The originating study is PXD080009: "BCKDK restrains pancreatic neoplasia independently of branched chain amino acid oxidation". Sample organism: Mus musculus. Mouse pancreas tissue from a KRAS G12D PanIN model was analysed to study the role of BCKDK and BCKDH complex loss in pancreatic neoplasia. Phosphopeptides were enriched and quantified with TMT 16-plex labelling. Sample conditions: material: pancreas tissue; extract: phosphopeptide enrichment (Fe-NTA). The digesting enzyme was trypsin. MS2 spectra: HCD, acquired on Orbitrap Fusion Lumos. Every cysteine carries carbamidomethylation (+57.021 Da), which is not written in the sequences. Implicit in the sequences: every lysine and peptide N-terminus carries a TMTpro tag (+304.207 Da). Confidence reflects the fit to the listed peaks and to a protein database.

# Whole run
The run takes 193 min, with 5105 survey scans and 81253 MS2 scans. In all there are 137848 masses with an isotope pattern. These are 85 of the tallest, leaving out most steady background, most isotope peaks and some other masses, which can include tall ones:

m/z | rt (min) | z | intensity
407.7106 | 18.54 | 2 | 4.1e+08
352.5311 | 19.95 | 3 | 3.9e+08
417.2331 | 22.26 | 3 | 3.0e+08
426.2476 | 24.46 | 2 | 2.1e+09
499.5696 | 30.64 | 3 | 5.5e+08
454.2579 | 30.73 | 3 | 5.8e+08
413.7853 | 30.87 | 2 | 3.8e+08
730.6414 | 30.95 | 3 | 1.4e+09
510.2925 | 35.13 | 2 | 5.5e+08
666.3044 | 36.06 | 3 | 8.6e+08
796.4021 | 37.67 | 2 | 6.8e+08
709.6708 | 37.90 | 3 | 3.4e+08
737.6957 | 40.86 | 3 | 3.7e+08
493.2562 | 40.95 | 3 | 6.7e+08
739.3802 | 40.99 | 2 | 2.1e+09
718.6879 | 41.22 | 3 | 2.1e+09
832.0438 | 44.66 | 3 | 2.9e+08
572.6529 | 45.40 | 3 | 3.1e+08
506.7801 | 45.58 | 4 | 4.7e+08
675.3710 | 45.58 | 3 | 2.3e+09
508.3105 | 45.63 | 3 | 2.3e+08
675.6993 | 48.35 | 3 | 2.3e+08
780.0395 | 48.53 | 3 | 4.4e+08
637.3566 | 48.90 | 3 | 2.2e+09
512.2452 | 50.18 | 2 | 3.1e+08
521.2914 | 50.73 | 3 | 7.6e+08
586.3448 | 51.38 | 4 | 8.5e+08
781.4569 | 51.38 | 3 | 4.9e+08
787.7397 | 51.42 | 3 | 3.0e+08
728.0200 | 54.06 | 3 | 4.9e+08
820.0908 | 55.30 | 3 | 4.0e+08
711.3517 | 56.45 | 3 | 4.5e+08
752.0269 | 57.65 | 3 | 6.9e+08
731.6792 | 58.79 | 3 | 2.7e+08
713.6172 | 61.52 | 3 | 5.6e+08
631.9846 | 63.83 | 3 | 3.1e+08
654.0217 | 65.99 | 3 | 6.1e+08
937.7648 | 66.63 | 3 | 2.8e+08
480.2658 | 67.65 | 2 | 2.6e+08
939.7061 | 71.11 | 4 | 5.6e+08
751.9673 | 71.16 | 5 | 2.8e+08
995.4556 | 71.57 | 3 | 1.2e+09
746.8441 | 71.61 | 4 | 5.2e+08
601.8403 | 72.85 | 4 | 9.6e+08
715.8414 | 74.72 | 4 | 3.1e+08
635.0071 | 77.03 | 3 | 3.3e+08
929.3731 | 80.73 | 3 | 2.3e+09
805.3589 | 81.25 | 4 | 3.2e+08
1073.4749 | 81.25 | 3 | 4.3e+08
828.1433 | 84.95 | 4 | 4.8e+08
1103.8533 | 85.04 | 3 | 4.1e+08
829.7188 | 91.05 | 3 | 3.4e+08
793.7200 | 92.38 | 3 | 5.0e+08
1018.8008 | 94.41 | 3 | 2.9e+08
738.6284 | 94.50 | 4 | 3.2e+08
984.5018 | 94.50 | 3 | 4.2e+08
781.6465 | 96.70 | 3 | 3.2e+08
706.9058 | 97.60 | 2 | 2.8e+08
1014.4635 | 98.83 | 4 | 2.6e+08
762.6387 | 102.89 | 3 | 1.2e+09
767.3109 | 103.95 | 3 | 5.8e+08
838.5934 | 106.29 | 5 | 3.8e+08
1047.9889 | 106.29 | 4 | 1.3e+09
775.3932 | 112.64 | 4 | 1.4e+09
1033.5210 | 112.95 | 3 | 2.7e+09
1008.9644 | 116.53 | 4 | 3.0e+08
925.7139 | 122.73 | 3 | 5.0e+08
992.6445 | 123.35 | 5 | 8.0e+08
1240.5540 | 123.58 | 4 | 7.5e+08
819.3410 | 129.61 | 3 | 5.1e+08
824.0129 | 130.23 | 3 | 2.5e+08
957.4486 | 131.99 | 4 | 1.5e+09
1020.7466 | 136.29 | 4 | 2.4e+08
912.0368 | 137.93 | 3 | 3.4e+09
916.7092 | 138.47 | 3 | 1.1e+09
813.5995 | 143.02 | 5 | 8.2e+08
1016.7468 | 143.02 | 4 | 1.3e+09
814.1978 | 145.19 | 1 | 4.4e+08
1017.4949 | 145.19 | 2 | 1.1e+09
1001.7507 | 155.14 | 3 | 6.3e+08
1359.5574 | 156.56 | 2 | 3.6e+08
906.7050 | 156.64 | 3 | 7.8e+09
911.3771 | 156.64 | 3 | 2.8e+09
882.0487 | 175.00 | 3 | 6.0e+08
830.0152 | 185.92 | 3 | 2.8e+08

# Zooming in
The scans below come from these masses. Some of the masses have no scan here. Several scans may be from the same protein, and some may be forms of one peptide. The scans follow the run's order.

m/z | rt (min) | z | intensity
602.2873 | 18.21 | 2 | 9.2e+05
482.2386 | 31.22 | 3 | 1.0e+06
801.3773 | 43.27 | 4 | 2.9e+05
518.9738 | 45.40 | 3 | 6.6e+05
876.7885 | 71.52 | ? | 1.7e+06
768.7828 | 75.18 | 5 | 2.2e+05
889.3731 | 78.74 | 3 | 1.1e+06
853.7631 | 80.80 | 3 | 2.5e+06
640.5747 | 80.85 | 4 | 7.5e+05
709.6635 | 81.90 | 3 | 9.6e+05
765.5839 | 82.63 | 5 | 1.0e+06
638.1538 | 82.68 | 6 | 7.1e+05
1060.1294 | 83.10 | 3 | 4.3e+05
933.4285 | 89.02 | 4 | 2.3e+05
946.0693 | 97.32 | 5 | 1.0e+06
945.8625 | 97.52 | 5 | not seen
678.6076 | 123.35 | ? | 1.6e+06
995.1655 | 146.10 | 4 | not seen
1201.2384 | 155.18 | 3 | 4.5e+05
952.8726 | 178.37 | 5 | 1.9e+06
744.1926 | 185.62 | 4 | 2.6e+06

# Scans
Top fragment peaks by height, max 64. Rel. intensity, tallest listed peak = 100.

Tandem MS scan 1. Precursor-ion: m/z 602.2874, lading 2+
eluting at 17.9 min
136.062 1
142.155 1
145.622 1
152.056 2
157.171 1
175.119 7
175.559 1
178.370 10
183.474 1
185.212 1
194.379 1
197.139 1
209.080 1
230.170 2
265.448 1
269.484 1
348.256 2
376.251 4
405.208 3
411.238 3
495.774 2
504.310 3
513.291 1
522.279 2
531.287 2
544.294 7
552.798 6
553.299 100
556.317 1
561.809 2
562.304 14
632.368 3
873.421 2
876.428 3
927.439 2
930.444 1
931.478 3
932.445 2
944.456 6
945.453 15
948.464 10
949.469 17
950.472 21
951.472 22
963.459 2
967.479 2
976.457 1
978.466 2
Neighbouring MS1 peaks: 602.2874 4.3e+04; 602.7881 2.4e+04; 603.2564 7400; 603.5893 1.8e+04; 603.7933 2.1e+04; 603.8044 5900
Sequences that fit:
* AQQS[+79.9663]TER, 90%
Protein: Nuclear receptor-binding factor 2 (Nrbf2, Q8VCQ3)
Annotated peaks:
175.119	y1
348.256	a1
376.251	b1
405.208	y3
504.310	b2
553.299	prec-H3PO4++
632.368	b3
931.478	b6-H3PO4

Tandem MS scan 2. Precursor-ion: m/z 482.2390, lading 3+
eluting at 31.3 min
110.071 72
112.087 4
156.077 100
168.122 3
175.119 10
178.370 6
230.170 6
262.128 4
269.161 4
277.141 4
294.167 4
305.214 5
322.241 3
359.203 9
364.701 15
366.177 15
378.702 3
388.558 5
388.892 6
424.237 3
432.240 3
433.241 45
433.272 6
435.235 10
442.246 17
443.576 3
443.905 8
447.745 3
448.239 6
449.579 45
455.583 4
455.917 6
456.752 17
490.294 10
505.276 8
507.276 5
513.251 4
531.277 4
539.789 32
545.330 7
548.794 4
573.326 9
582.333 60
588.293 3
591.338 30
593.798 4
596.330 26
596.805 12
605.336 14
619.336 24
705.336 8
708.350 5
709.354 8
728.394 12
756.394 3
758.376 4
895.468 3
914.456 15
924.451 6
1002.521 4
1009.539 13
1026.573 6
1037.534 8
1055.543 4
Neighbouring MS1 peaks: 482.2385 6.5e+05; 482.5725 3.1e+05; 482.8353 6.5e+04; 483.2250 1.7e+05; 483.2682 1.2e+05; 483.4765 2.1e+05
Sequences that fit:
* QEGHLPHS[+79.9663]R, 35%
Protein: F-box/WD repeat-containing protein 8 (Fbxw8, Q8BIA4), if the peptide is right
Annotated peaks:
110.071	immonium H
112.087	immonium R-NH3
175.119	y1
305.214	cleaved tag
364.701	y6-H3PO4++
378.702	b4++
433.272	b1
449.579	prec-H3PO4+++
591.338	a3
619.336	b3
728.394	y6-H3PO4
756.394	b4
914.456	y8-H3PO4

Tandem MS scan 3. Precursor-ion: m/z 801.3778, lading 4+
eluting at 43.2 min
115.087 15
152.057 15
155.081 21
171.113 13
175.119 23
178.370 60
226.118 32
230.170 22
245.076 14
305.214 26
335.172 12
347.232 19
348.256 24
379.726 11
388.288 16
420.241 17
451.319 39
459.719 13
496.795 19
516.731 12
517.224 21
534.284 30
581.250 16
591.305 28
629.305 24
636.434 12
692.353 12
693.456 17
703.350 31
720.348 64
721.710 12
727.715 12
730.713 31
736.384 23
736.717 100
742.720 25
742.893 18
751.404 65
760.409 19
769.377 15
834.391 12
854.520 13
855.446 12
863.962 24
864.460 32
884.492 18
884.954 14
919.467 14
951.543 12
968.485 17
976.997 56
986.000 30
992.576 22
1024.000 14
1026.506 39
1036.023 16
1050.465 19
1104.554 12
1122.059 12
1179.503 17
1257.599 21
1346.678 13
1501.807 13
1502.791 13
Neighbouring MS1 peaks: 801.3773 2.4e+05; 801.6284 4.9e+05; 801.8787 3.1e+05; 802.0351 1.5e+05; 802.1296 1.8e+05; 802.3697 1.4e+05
Sequences that fit:
* DGGGENTDEAQPQPQSQS[+79.9663]PSSNKR, 80%
* DGGGENTDEAQPQPQS[+79.9663]QSPSSNKR, 20%
The doubt is over which residue is modified.
Protein: Serine/threonine-protein phosphatase 2A 56 kDa regulatory subunit (Ppp2r5d, Q7TNL5)
Annotated peaks, assuming the first:
175.119	y1
305.214	cleaved tag
420.241	b1
496.795	y6++
534.284	b3
591.305	b4
692.353	a5
720.348	b5
751.404	y11-H3PO4++
834.391	b6
863.962	y13-H3PO4++
864.460	y13-H3PO4++ M+1
992.576	y6
1050.465	b8
1179.503	b9
1257.599	y20-H3PO4++
1501.807	y11-H3PO4

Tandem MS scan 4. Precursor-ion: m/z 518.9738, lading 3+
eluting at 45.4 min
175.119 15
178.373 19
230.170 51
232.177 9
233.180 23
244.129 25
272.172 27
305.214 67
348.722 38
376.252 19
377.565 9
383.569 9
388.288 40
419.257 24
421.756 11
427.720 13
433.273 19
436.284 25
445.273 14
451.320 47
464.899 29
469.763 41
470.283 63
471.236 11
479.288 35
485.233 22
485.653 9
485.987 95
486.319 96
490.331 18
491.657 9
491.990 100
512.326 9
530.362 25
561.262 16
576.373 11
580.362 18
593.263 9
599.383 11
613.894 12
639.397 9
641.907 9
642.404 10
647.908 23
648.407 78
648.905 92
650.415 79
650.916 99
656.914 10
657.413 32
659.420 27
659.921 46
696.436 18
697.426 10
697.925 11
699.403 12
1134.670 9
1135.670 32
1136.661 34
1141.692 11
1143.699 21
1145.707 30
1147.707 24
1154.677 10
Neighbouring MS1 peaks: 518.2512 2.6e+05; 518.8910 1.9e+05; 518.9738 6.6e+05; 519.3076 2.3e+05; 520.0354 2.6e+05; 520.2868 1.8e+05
Sequences that fit: no confident match

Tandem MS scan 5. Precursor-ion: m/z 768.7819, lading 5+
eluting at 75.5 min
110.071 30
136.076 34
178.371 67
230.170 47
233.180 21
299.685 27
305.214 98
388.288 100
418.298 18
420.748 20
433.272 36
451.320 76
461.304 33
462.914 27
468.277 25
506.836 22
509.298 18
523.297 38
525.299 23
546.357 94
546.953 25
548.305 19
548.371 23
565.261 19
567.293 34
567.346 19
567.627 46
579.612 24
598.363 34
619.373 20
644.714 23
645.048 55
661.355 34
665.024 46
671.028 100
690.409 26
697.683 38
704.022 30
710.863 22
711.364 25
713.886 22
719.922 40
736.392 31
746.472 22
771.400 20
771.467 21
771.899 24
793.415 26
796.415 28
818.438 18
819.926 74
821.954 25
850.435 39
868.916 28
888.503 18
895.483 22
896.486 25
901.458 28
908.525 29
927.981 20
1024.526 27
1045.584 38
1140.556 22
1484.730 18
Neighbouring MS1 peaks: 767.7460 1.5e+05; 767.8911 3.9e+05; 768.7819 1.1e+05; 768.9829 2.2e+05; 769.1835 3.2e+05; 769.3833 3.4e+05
Sequences that fit:
* AGIPQHHPPM[+15.9949]AQNLQYPDDS[+79.9663]DDEKK, 99%
Protein: Nectin-1 (Nectin1, Q9JKF6)
Annotated peaks:
110.071	immonium H
136.076	immonium Y
305.214	cleaved tag
433.272	b2
451.320	y1
462.914	b10+++
506.836	y3++
523.297	b7++
546.357	b3
567.293	b13+++
567.627	b13+++ M+1
579.612	y9+++
713.886	y7-H3PO4++
771.400	y8-H3PO4++
771.467	b5
771.899	y8-H3PO4++ M+1
793.415	b12++
819.926	y9-H3PO4++
850.435	b13++
868.916	y9++
901.458	y10-H3PO4++
908.525	b6
1045.584	b7

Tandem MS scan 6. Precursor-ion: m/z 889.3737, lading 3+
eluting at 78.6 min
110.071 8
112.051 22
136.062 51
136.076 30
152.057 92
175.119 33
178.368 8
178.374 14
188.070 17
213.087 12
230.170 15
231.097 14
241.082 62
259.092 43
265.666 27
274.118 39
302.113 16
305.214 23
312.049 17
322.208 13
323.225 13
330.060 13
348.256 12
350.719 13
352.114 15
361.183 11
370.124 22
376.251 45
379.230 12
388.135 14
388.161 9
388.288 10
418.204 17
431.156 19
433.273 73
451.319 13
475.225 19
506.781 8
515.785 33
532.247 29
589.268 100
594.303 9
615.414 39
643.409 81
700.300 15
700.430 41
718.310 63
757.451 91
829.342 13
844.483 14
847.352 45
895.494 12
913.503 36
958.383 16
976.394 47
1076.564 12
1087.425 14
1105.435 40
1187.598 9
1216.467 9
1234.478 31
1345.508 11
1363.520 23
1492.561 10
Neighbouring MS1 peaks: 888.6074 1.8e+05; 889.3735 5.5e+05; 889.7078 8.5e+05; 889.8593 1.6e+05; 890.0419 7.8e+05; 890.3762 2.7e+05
Sequences that fit:
* AGPLGGSS[+79.9663]YEEEEEEEGGGGGER, 90%
* AGPLGGS[+79.9663]SYEEEEEEEGGGGGER, 5%
The doubt is over which residue is modified.
Protein: Nectin-1 (Nectin1, Q9JKF6)
Annotated peaks, assuming the first:
136.076	immonium Y
175.119	y1
231.097	int. EE-CO
241.082	int. EE-H2O
259.092	int. EE
305.214	cleaved tag
348.256	a1
361.183	y3
370.124	int. EEE-H2O
376.251	b1
388.135	int. EEE
418.204	y4
433.273	b2
475.225	y5
532.247	y6
589.268	y7
615.414	a4
643.409	b4
700.300	y8-H2O
700.430	b5
718.310	y8
757.451	b6
829.342	y9-H2O
844.483	b7
847.352	y9
913.503	b8-H3PO4
958.383	y10-H2O
976.394	y10
1076.564	b9-H3PO4
1087.425	y11-H2O
1105.435	y11
1216.467	y12-H2O
1234.478	y12
1345.508	y13-H2O
1363.520	y13
1492.561	y14

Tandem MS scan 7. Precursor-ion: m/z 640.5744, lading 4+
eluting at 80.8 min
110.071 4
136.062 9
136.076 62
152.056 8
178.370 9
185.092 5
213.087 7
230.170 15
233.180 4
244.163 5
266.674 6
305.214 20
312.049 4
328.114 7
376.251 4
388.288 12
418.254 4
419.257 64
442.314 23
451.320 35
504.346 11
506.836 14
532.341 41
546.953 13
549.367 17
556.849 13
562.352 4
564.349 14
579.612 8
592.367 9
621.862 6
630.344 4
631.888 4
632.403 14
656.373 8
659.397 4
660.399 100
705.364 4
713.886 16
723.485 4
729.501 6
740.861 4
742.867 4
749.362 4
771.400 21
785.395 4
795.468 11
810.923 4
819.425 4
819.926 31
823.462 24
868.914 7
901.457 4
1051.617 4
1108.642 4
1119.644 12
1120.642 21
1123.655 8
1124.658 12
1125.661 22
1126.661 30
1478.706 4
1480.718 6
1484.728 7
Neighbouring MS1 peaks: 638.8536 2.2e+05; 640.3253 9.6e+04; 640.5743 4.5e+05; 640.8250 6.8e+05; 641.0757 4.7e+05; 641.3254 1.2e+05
Compared with scan 5, the neutral mass is about 1280.60 Da lighter. The peaks in common include that scan's y1, y3++, y9++ and y9+++.
Sequences that fit:
* NLQYPDDS[+79.9663]DDEKK, 99%
Protein: Nectin-1 (Nectin1, Q9JKF6)
Annotated peaks:
136.076	immonium Y
185.092	int. PD-CO
213.087	int. PD
305.214	cleaved tag
328.114	int. PDD
419.257	b1
442.314	y2++
451.320	y1
504.346	a2
506.836	y3++
532.341	b2
562.352	int. EK
564.349	y4++
579.612	y9+++
621.862	y5++
632.403	a3
656.373	y6-H3PO4++
660.399	b3
705.364	y6++
713.886	y7-H3PO4++
771.400	y8-H3PO4++
795.468	a4
819.926	y9-H3PO4++
823.462	b4
868.914	y9++
901.457	y10-H3PO4++

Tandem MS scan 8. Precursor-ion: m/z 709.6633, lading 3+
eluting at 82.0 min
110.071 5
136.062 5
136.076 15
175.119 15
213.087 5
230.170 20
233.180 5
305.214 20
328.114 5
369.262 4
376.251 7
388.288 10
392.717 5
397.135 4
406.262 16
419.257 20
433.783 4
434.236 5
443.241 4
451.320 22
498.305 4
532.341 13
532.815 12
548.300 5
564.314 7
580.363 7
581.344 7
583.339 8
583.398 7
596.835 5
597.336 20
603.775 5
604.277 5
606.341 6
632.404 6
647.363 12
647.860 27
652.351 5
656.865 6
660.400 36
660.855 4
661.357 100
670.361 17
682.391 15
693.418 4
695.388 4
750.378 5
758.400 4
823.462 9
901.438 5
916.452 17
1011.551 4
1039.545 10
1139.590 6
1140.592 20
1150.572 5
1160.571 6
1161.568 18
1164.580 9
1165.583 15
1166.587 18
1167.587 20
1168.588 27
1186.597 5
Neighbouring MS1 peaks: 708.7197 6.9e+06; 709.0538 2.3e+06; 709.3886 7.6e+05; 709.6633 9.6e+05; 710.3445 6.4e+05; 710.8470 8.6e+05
Compared with scan 7, this peptide measures about 432.30 Da lighter. Shared peaks include that scan's b1, b2, b3, b4 and y1.
Sequences that fit:
* NLQYPDDS[+79.9663]DDEK, 99%
Protein: Nectin-1 (Nectin1, Q9JKF6)
Annotated peaks:
136.076	immonium Y
305.214	cleaved tag
419.257	b1
451.320	y1
532.341	b2
580.363	y2
603.775	y8-H3PO4++
604.277	y8-H3PO4++ M+1
632.404	a3
660.400	b3
695.388	y3
823.462	b4
1150.572	b7

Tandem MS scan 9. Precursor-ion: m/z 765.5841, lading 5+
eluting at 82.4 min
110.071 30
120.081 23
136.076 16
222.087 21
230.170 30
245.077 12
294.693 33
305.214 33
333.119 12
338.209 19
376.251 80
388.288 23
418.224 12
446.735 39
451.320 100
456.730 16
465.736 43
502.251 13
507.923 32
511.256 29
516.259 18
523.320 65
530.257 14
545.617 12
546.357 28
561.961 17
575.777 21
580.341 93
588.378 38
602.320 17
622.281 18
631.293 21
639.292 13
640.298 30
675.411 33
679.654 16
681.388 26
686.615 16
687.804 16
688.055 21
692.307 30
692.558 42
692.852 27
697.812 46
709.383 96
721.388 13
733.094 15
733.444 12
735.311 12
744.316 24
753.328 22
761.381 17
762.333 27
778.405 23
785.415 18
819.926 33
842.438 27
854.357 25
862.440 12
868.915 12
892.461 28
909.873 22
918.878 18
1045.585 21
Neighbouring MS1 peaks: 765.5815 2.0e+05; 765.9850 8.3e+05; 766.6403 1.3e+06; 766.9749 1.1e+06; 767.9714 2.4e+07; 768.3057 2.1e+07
Relative to scan 5, this peptide measures about 15.99 Da lighter. Shared peaks include scan 5's b3, b7, y1 and y9++. Shifted by that mass, divided by the ion's charge: that scan's b12++ to 785.415, b13++ to 842.438, b13+++ to 561.961.
Sequences that fit:
* AGIPQHHPPMAQNLQYPDDS[+79.9663]DDEKK, 70%
* AGIPQHHPPMAQNLQY[+79.9663]PDDSDDEKK, 15%
The doubt is over which residue is modified.
Protein: Nectin-1 (Nectin1, Q9JKF6)
Annotated peaks, assuming the first:
110.071	immonium H
136.076	immonium Y
305.214	cleaved tag
376.251	b1
451.320	y1
546.357	b3
561.961	b13+++
639.292	int. PPMAQN
721.388	b11++
785.415	b12++
819.926	y9-H3PO4++
842.438	b13++
868.915	y9++
1045.585	b7

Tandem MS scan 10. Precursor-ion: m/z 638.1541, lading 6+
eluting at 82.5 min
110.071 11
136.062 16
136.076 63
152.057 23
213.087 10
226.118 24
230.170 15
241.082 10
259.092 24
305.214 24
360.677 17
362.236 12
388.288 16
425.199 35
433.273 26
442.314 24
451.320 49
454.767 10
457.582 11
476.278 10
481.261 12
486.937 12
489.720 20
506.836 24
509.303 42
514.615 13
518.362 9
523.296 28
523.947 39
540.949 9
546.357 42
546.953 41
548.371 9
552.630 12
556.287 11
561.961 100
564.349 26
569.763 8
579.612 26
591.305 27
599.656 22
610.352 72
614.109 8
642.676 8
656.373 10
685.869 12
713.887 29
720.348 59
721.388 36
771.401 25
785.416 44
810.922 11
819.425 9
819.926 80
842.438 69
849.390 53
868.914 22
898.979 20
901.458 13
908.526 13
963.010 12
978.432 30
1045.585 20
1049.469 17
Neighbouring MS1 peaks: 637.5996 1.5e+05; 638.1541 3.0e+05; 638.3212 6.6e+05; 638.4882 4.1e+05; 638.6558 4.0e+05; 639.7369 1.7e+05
Compared with scan 5, the neutral mass is about 15.99 Da lighter. Shared peaks include scan 5's b3, b6, b7, b7++, y1, y3++, y9++ and y9+++. Shifted by that mass, divided by the ion's charge: that scan's b10+++ to 457.582, b12++ to 785.416, b13++ to 842.438, b13+++ to 561.961.
Sequences that fit:
* AGIPQHHPPMAQNLQYPDDS[+79.9663]DDEKK, 99%
Protein: Nectin-1 (Nectin1, Q9JKF6)
Annotated peaks:
110.071	immonium H
136.076	immonium Y
213.087	int. PD
226.118	int. PQ
305.214	cleaved tag
433.273	b2
442.314	y2++
451.320	y1
454.767	b6++
457.582	b10+++
481.261	b11+++
506.836	y3++
518.362	a3
523.296	b7++
523.947	b12+++
546.357	b3
561.961	b13+++
564.349	y4++
579.612	y9+++
599.656	b14+++
656.373	y6-H3PO4++
685.869	b10++
713.887	y7-H3PO4++
721.388	b11++
771.401	y8-H3PO4++
785.416	b12++
819.926	y9-H3PO4++
842.438	b13++
868.914	y9++
898.979	b14++
901.458	y10-H3PO4++
908.526	b6
963.010	b15++
1045.585	b7

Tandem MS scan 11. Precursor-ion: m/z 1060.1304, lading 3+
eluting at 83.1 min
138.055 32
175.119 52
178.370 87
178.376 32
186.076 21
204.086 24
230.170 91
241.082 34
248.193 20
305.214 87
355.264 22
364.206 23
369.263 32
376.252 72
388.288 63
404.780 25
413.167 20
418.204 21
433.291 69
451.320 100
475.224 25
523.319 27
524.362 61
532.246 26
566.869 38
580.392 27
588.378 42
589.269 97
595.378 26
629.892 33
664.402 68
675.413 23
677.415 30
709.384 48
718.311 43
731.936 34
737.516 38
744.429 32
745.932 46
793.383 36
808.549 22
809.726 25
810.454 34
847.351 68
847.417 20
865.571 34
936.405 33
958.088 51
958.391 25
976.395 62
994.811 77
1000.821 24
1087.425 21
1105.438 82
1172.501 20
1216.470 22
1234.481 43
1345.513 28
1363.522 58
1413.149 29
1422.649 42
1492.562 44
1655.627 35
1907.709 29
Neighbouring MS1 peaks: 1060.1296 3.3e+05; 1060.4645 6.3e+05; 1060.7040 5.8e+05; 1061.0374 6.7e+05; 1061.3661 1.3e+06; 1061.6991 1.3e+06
Relative to scan 6, this peptide measures about 512.27 Da heavier. The peaks in common include scan 6's y7, y8, y9, y10, y11, y12, y13 and y14.
Sequences that fit:
* KAGPLGGS[+79.9663]S[+79.9663]YEEEEEEEGGGGGER, 98%
Protein: Nectin-1 (Nectin1, Q9JKF6)
Annotated peaks:
175.119	y1
305.214	cleaved tag
369.263	b1++
404.780	b2++
418.204	y4
433.291	b3++
475.224	y5
532.246	y6
566.869	b6++
589.269	y7
595.378	b7++
629.892	b8-H3PO4++
718.311	y8
737.516	b1
808.549	b2
847.351	y9
865.571	b3
958.391	y10-H2O
976.395	y10
1087.425	y11-H2O
1105.438	y11
1216.470	y12-H2O
1234.481	y12
1345.513	y13-H2O
1363.522	y13
1492.562	y14
1655.627	y15

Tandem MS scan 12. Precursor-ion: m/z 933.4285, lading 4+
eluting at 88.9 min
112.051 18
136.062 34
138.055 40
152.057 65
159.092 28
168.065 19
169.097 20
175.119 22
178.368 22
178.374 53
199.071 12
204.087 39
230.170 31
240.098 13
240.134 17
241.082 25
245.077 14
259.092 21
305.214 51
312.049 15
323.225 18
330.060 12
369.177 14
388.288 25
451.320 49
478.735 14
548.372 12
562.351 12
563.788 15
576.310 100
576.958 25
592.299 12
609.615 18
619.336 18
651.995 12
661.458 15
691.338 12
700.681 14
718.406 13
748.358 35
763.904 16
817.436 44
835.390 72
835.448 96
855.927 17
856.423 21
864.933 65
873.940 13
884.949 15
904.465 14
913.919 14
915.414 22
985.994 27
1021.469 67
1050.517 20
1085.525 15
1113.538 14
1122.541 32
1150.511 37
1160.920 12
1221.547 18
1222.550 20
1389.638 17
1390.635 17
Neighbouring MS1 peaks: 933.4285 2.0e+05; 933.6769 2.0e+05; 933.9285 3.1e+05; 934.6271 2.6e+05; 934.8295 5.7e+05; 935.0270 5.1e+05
Sequences that fit:
* RGS[+79.9663]RDVAGPQSESDLEESGPAAEWSGDGSGSLR, 98%
Protein: Kinesin light chain (Klc2, Q91YS4)
Annotated peaks:
159.092	immonium W
175.119	y1
240.134	int. PAA
305.214	cleaved tag
369.177	int. PAAE
478.735	b5++
563.788	b7++
576.310	y6
592.299	b8++
609.615	b14+++
691.338	y7
748.358	y8
763.904	b12-H3PO4++
835.390	y9
864.933	b14-H3PO4++
913.919	b14++
985.994	b16-H3PO4++
1021.469	y10
1050.517	b17-H3PO4++
1122.541	b19-H3PO4++
1150.511	y11
1221.547	y12
1222.550	y12 M+1
1389.638	y14
1390.635	y14 M+1

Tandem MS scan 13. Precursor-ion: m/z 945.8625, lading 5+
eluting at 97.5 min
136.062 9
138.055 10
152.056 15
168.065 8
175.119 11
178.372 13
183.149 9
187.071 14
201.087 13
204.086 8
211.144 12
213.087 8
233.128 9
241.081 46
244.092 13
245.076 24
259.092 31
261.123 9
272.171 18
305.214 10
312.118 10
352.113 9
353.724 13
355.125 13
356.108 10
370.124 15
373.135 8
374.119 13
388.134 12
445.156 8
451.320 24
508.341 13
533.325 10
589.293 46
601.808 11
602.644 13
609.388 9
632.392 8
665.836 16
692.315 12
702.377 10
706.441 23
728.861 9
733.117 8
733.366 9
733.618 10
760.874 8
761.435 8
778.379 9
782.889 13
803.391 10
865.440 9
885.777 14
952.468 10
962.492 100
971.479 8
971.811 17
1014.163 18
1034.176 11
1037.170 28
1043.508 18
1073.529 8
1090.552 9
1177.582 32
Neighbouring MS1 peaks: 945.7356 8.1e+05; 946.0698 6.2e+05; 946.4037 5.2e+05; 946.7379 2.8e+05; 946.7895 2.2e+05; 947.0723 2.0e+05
Sequences that fit:
* AQQS[+79.9663]TERDGAPHLQAPPRPSEDAEGQSPLLSQPYIPSTER, 70%
* AQQST[+79.9663]ERDGAPHLQAPPRPSEDAEGQSPLLSQPYIPSTER, 15%
The doubt is over which residue is modified.
Protein: Nuclear receptor-binding factor 2 (Nrbf2, Q8VCQ3)
Annotated peaks, assuming the first:
175.119	y1
244.092	int. DGA
305.214	cleaved tag
373.135	int. DAEG
445.156	int. EDAE
589.293	y5
601.808	b8-H3PO4++
665.836	b10-H3PO4++
702.377	y6
782.889	b12-H3PO4++
865.440	y7
962.492	y8
1073.529	y9-NH3
1090.552	y9
1177.582	y10

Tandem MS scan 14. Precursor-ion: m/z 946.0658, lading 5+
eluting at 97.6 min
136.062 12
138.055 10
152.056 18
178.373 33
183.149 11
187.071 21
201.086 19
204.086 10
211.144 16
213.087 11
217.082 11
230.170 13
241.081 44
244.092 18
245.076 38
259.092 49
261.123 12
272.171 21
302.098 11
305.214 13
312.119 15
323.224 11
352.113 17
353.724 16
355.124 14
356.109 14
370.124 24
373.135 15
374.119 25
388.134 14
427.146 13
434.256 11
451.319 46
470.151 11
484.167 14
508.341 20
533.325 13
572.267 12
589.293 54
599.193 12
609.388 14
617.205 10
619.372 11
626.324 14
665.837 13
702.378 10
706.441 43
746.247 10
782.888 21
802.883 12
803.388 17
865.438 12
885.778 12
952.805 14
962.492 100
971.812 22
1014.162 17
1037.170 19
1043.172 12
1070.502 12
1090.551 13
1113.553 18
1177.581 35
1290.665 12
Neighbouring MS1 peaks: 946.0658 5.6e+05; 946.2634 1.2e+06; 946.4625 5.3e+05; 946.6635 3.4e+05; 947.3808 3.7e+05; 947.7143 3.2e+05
Sequences that fit:
* AQQS[+79.9663]TERDGAPHLQAPPRPSEDAEGQSPLLSQPYIPSTER at M+1, 50%
* AQQST[+79.9663]ERDGAPHLQAPPRPSEDAEGQSPLLSQPYIPSTER at M+1, 5%
The doubt is over which residue is modified.
Protein: Nuclear receptor-binding factor 2 (Nrbf2, Q8VCQ3), if the peptide is right
Annotated peaks, assuming the first:
244.092	int. DGA
305.214	cleaved tag
373.135	int. DAEG
572.267	y5-NH3
589.293	y5
665.837	b10-H3PO4++
702.378	y6
782.888	b12-H3PO4++
865.438	y7
962.492	y8
1090.551	y9
1177.581	y10
1290.665	y11

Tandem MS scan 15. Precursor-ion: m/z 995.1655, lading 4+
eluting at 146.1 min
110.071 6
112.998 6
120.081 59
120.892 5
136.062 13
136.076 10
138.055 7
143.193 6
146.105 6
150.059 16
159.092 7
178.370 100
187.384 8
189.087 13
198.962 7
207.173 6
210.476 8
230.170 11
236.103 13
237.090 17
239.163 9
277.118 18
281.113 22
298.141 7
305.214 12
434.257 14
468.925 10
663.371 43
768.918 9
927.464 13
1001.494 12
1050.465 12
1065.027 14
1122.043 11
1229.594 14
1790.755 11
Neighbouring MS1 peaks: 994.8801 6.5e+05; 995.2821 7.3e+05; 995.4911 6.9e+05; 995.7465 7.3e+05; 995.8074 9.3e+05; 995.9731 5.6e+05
Sequences that fit:
* EGSWEKPNDDSFQNSGAQS[+79.9663]S[+79.9663]PETSMFESM, 25%
* EGSWEKPNDDSFQNSGAQSS[+79.9663]PETS[+79.9663]MFESM, 25%
* EGSWEKPNDDSFQNSGAQSS[+79.9663]PET[+79.9663]SMFESM, 10%
* EGSWEKPNDDSFQNSGAQS[+79.9663]SPETS[+79.9663]MFESM, 5%
The doubt is over which residue is modified.
Protein: Tudor and KH domain containing protein (Tdrkh, A0A0G2JE08), if the peptide is right
Annotated peaks, assuming the first:
120.081	immonium F
150.059	y1
159.092	immonium W
237.090	y2
305.214	cleaved tag
434.257	b1
663.371	b6++
768.918	b8++
927.464	b11++
1065.027	b13++
1122.043	b14++
1229.594	b17++

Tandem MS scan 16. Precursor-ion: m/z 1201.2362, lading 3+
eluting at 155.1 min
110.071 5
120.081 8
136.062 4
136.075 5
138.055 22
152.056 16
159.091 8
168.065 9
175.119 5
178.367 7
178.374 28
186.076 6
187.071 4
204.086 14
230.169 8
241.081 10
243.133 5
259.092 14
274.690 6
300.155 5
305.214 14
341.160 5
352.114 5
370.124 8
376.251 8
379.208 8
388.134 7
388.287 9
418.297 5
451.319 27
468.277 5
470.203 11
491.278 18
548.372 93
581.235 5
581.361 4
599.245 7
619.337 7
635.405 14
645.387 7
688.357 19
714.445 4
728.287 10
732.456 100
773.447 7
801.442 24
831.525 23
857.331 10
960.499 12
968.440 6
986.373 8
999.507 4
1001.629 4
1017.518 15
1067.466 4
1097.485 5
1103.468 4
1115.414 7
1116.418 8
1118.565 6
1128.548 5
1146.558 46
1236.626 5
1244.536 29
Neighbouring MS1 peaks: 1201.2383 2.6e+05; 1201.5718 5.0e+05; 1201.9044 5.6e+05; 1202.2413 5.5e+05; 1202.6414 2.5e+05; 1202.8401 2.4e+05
Sequences that fit:
* ADQS[+79.9663]ISEEPGWEEEEEELEGIVPSPK, 98%
Protein: BSD domain-containing protein 1 (Bsdc1, Q80Y55)
Annotated peaks:
159.091	immonium W
187.071	int. EG
241.081	int. EE-H2O
243.133	int. EL
259.092	int. EE
274.690	y2++
300.155	int. LEG
305.214	cleaved tag
341.160	int. PGW
370.124	int. EEE-H2O
376.251	b1
388.134	int. EEE
451.319	y1
470.203	int. EPGW
491.278	b2
548.372	y2
599.245	int. PGWEE
619.337	b3
635.405	y3
688.357	b4-H3PO4
714.445	y4-H2O
728.287	int. PGWEEE
732.456	y4
801.442	b5-H3PO4
831.525	y5
968.440	b6-H2O
1001.629	y7
1017.518	b7-H3PO4
1097.485	b7-H2O
1146.558	b8-H3PO4
1244.536	b8

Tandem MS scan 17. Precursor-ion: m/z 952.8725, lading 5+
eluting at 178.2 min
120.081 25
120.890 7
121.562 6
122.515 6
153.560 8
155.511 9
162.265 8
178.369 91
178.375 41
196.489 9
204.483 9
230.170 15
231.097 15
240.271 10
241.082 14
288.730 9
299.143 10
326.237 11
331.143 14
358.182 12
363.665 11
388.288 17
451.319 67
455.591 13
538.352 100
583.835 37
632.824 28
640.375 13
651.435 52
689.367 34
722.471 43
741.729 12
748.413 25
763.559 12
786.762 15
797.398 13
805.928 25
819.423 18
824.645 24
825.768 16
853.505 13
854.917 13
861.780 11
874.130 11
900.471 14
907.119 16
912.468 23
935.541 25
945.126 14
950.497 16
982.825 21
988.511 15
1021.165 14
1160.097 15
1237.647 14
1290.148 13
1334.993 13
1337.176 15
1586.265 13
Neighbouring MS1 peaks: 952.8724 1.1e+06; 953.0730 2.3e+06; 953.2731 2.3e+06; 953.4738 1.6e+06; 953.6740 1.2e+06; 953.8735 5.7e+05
Sequences that fit:
* KGSS[+79.9663]TDISEDWEKDFDLDMTEEEVQMALSK, 35%
* KGS[+79.9663]STDISEDWEKDFDLDMTEEEVQMALSK, 35%
* KGSST[+79.9663]DISEDWEKDFDLDMTEEEVQMALSK, 20%
The doubt is over which residue is modified.
Protein: BSD domain-containing protein 1 (Bsdc1, Q80Y55)
Annotated peaks, assuming the first:
120.081	immonium F
231.097	int. TE
331.143	int. QMA
451.319	y1
538.352	y2
583.835	b6-H3PO4++
632.824	b6++
640.375	b7-H3PO4++
651.435	y3
689.367	b7++
722.471	y4
748.413	b9-H3PO4++
797.398	b9++
805.928	b10-H3PO4++
819.423	b13+++
853.505	y5
854.917	b10++
945.126	b16+++
982.825	b17+++
1021.165	b18+++

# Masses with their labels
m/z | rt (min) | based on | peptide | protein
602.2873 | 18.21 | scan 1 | AQQS[+79.9663]TER | Nrbf2
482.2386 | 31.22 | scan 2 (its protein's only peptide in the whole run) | QEGHLPHS[+79.9663]R (only a guess) | Fbxw8, if the peptide is right (rests on one peptide)
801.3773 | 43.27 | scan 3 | DGGGENTDEAQPQPQSQS[+79.9663]PSSNKR (site uncertain) | Ppp2r5d
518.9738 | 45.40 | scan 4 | unlabelled | -
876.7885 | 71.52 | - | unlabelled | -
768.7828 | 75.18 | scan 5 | AGIPQHHPPM[+15.9949]AQNLQYPDDS[+79.9663]DDEKK | Nectin1
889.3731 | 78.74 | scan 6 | AGPLGGSS[+79.9663]YEEEEEEEGGGGGER (site uncertain) | Nectin1
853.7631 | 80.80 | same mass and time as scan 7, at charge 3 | NLQYPDDS[+79.9663]DDEKK | Nectin1
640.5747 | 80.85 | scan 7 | NLQYPDDS[+79.9663]DDEKK | Nectin1
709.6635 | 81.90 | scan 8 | NLQYPDDS[+79.9663]DDEK | Nectin1
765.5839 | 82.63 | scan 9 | AGIPQHHPPMAQNLQYPDDS[+79.9663]DDEKK (site uncertain) | Nectin1
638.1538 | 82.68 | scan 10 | AGIPQHHPPMAQNLQYPDDS[+79.9663]DDEKK | Nectin1
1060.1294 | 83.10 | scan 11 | KAGPLGGS[+79.9663]S[+79.9663]YEEEEEEEGGGGGER | Nectin1
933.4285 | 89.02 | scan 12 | RGS[+79.9663]RDVAGPQSESDLEESGPAAEWSGDGSGSLR | Klc2
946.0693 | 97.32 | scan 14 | AQQS[+79.9663]TERDGAPHLQAPPRPSEDAEGQSPLLSQPYIPSTER at M+1 (only a guess) | Nrbf2, if the peptide is right
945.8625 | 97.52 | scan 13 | AQQS[+79.9663]TERDGAPHLQAPPRPSEDAEGQSPLLSQPYIPSTER (site uncertain) | Nrbf2
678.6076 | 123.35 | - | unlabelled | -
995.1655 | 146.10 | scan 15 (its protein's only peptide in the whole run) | EGSWEKPNDDSFQNSGAQS[+79.9663]S[+79.9663]PETSMFESM (only a guess) | Tdrkh, if the peptide is right (rests on one peptide)
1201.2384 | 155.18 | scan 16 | ADQS[+79.9663]ISEEPGWEEEEEELEGIVPSPK | Bsdc1
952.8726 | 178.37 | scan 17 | KGSS[+79.9663]TDISEDWEKDFDLDMTEEEVQMALSK (site uncertain) | Bsdc1
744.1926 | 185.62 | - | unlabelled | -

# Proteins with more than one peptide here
- Scans 1 and 13: 2 peptides of Nuclear receptor-binding factor 2 (Nrbf2, Q8VCQ3). These scans cover residues 86-125 of its 287 residues. Scan 14 may belong here too.
- Scans 5, 6, 7, 8, 9, 10 and 11: 5 peptides of Nectin-1 (Nectin1, Q9JKF6). These scans cover residues 402-449 of its 515 residues.
- Scans 16 and 17: 2 peptides of BSD domain-containing protein 1 (Bsdc1, Q80Y55). These scans cover residues 211-236 and 382-411 of its 427 residues.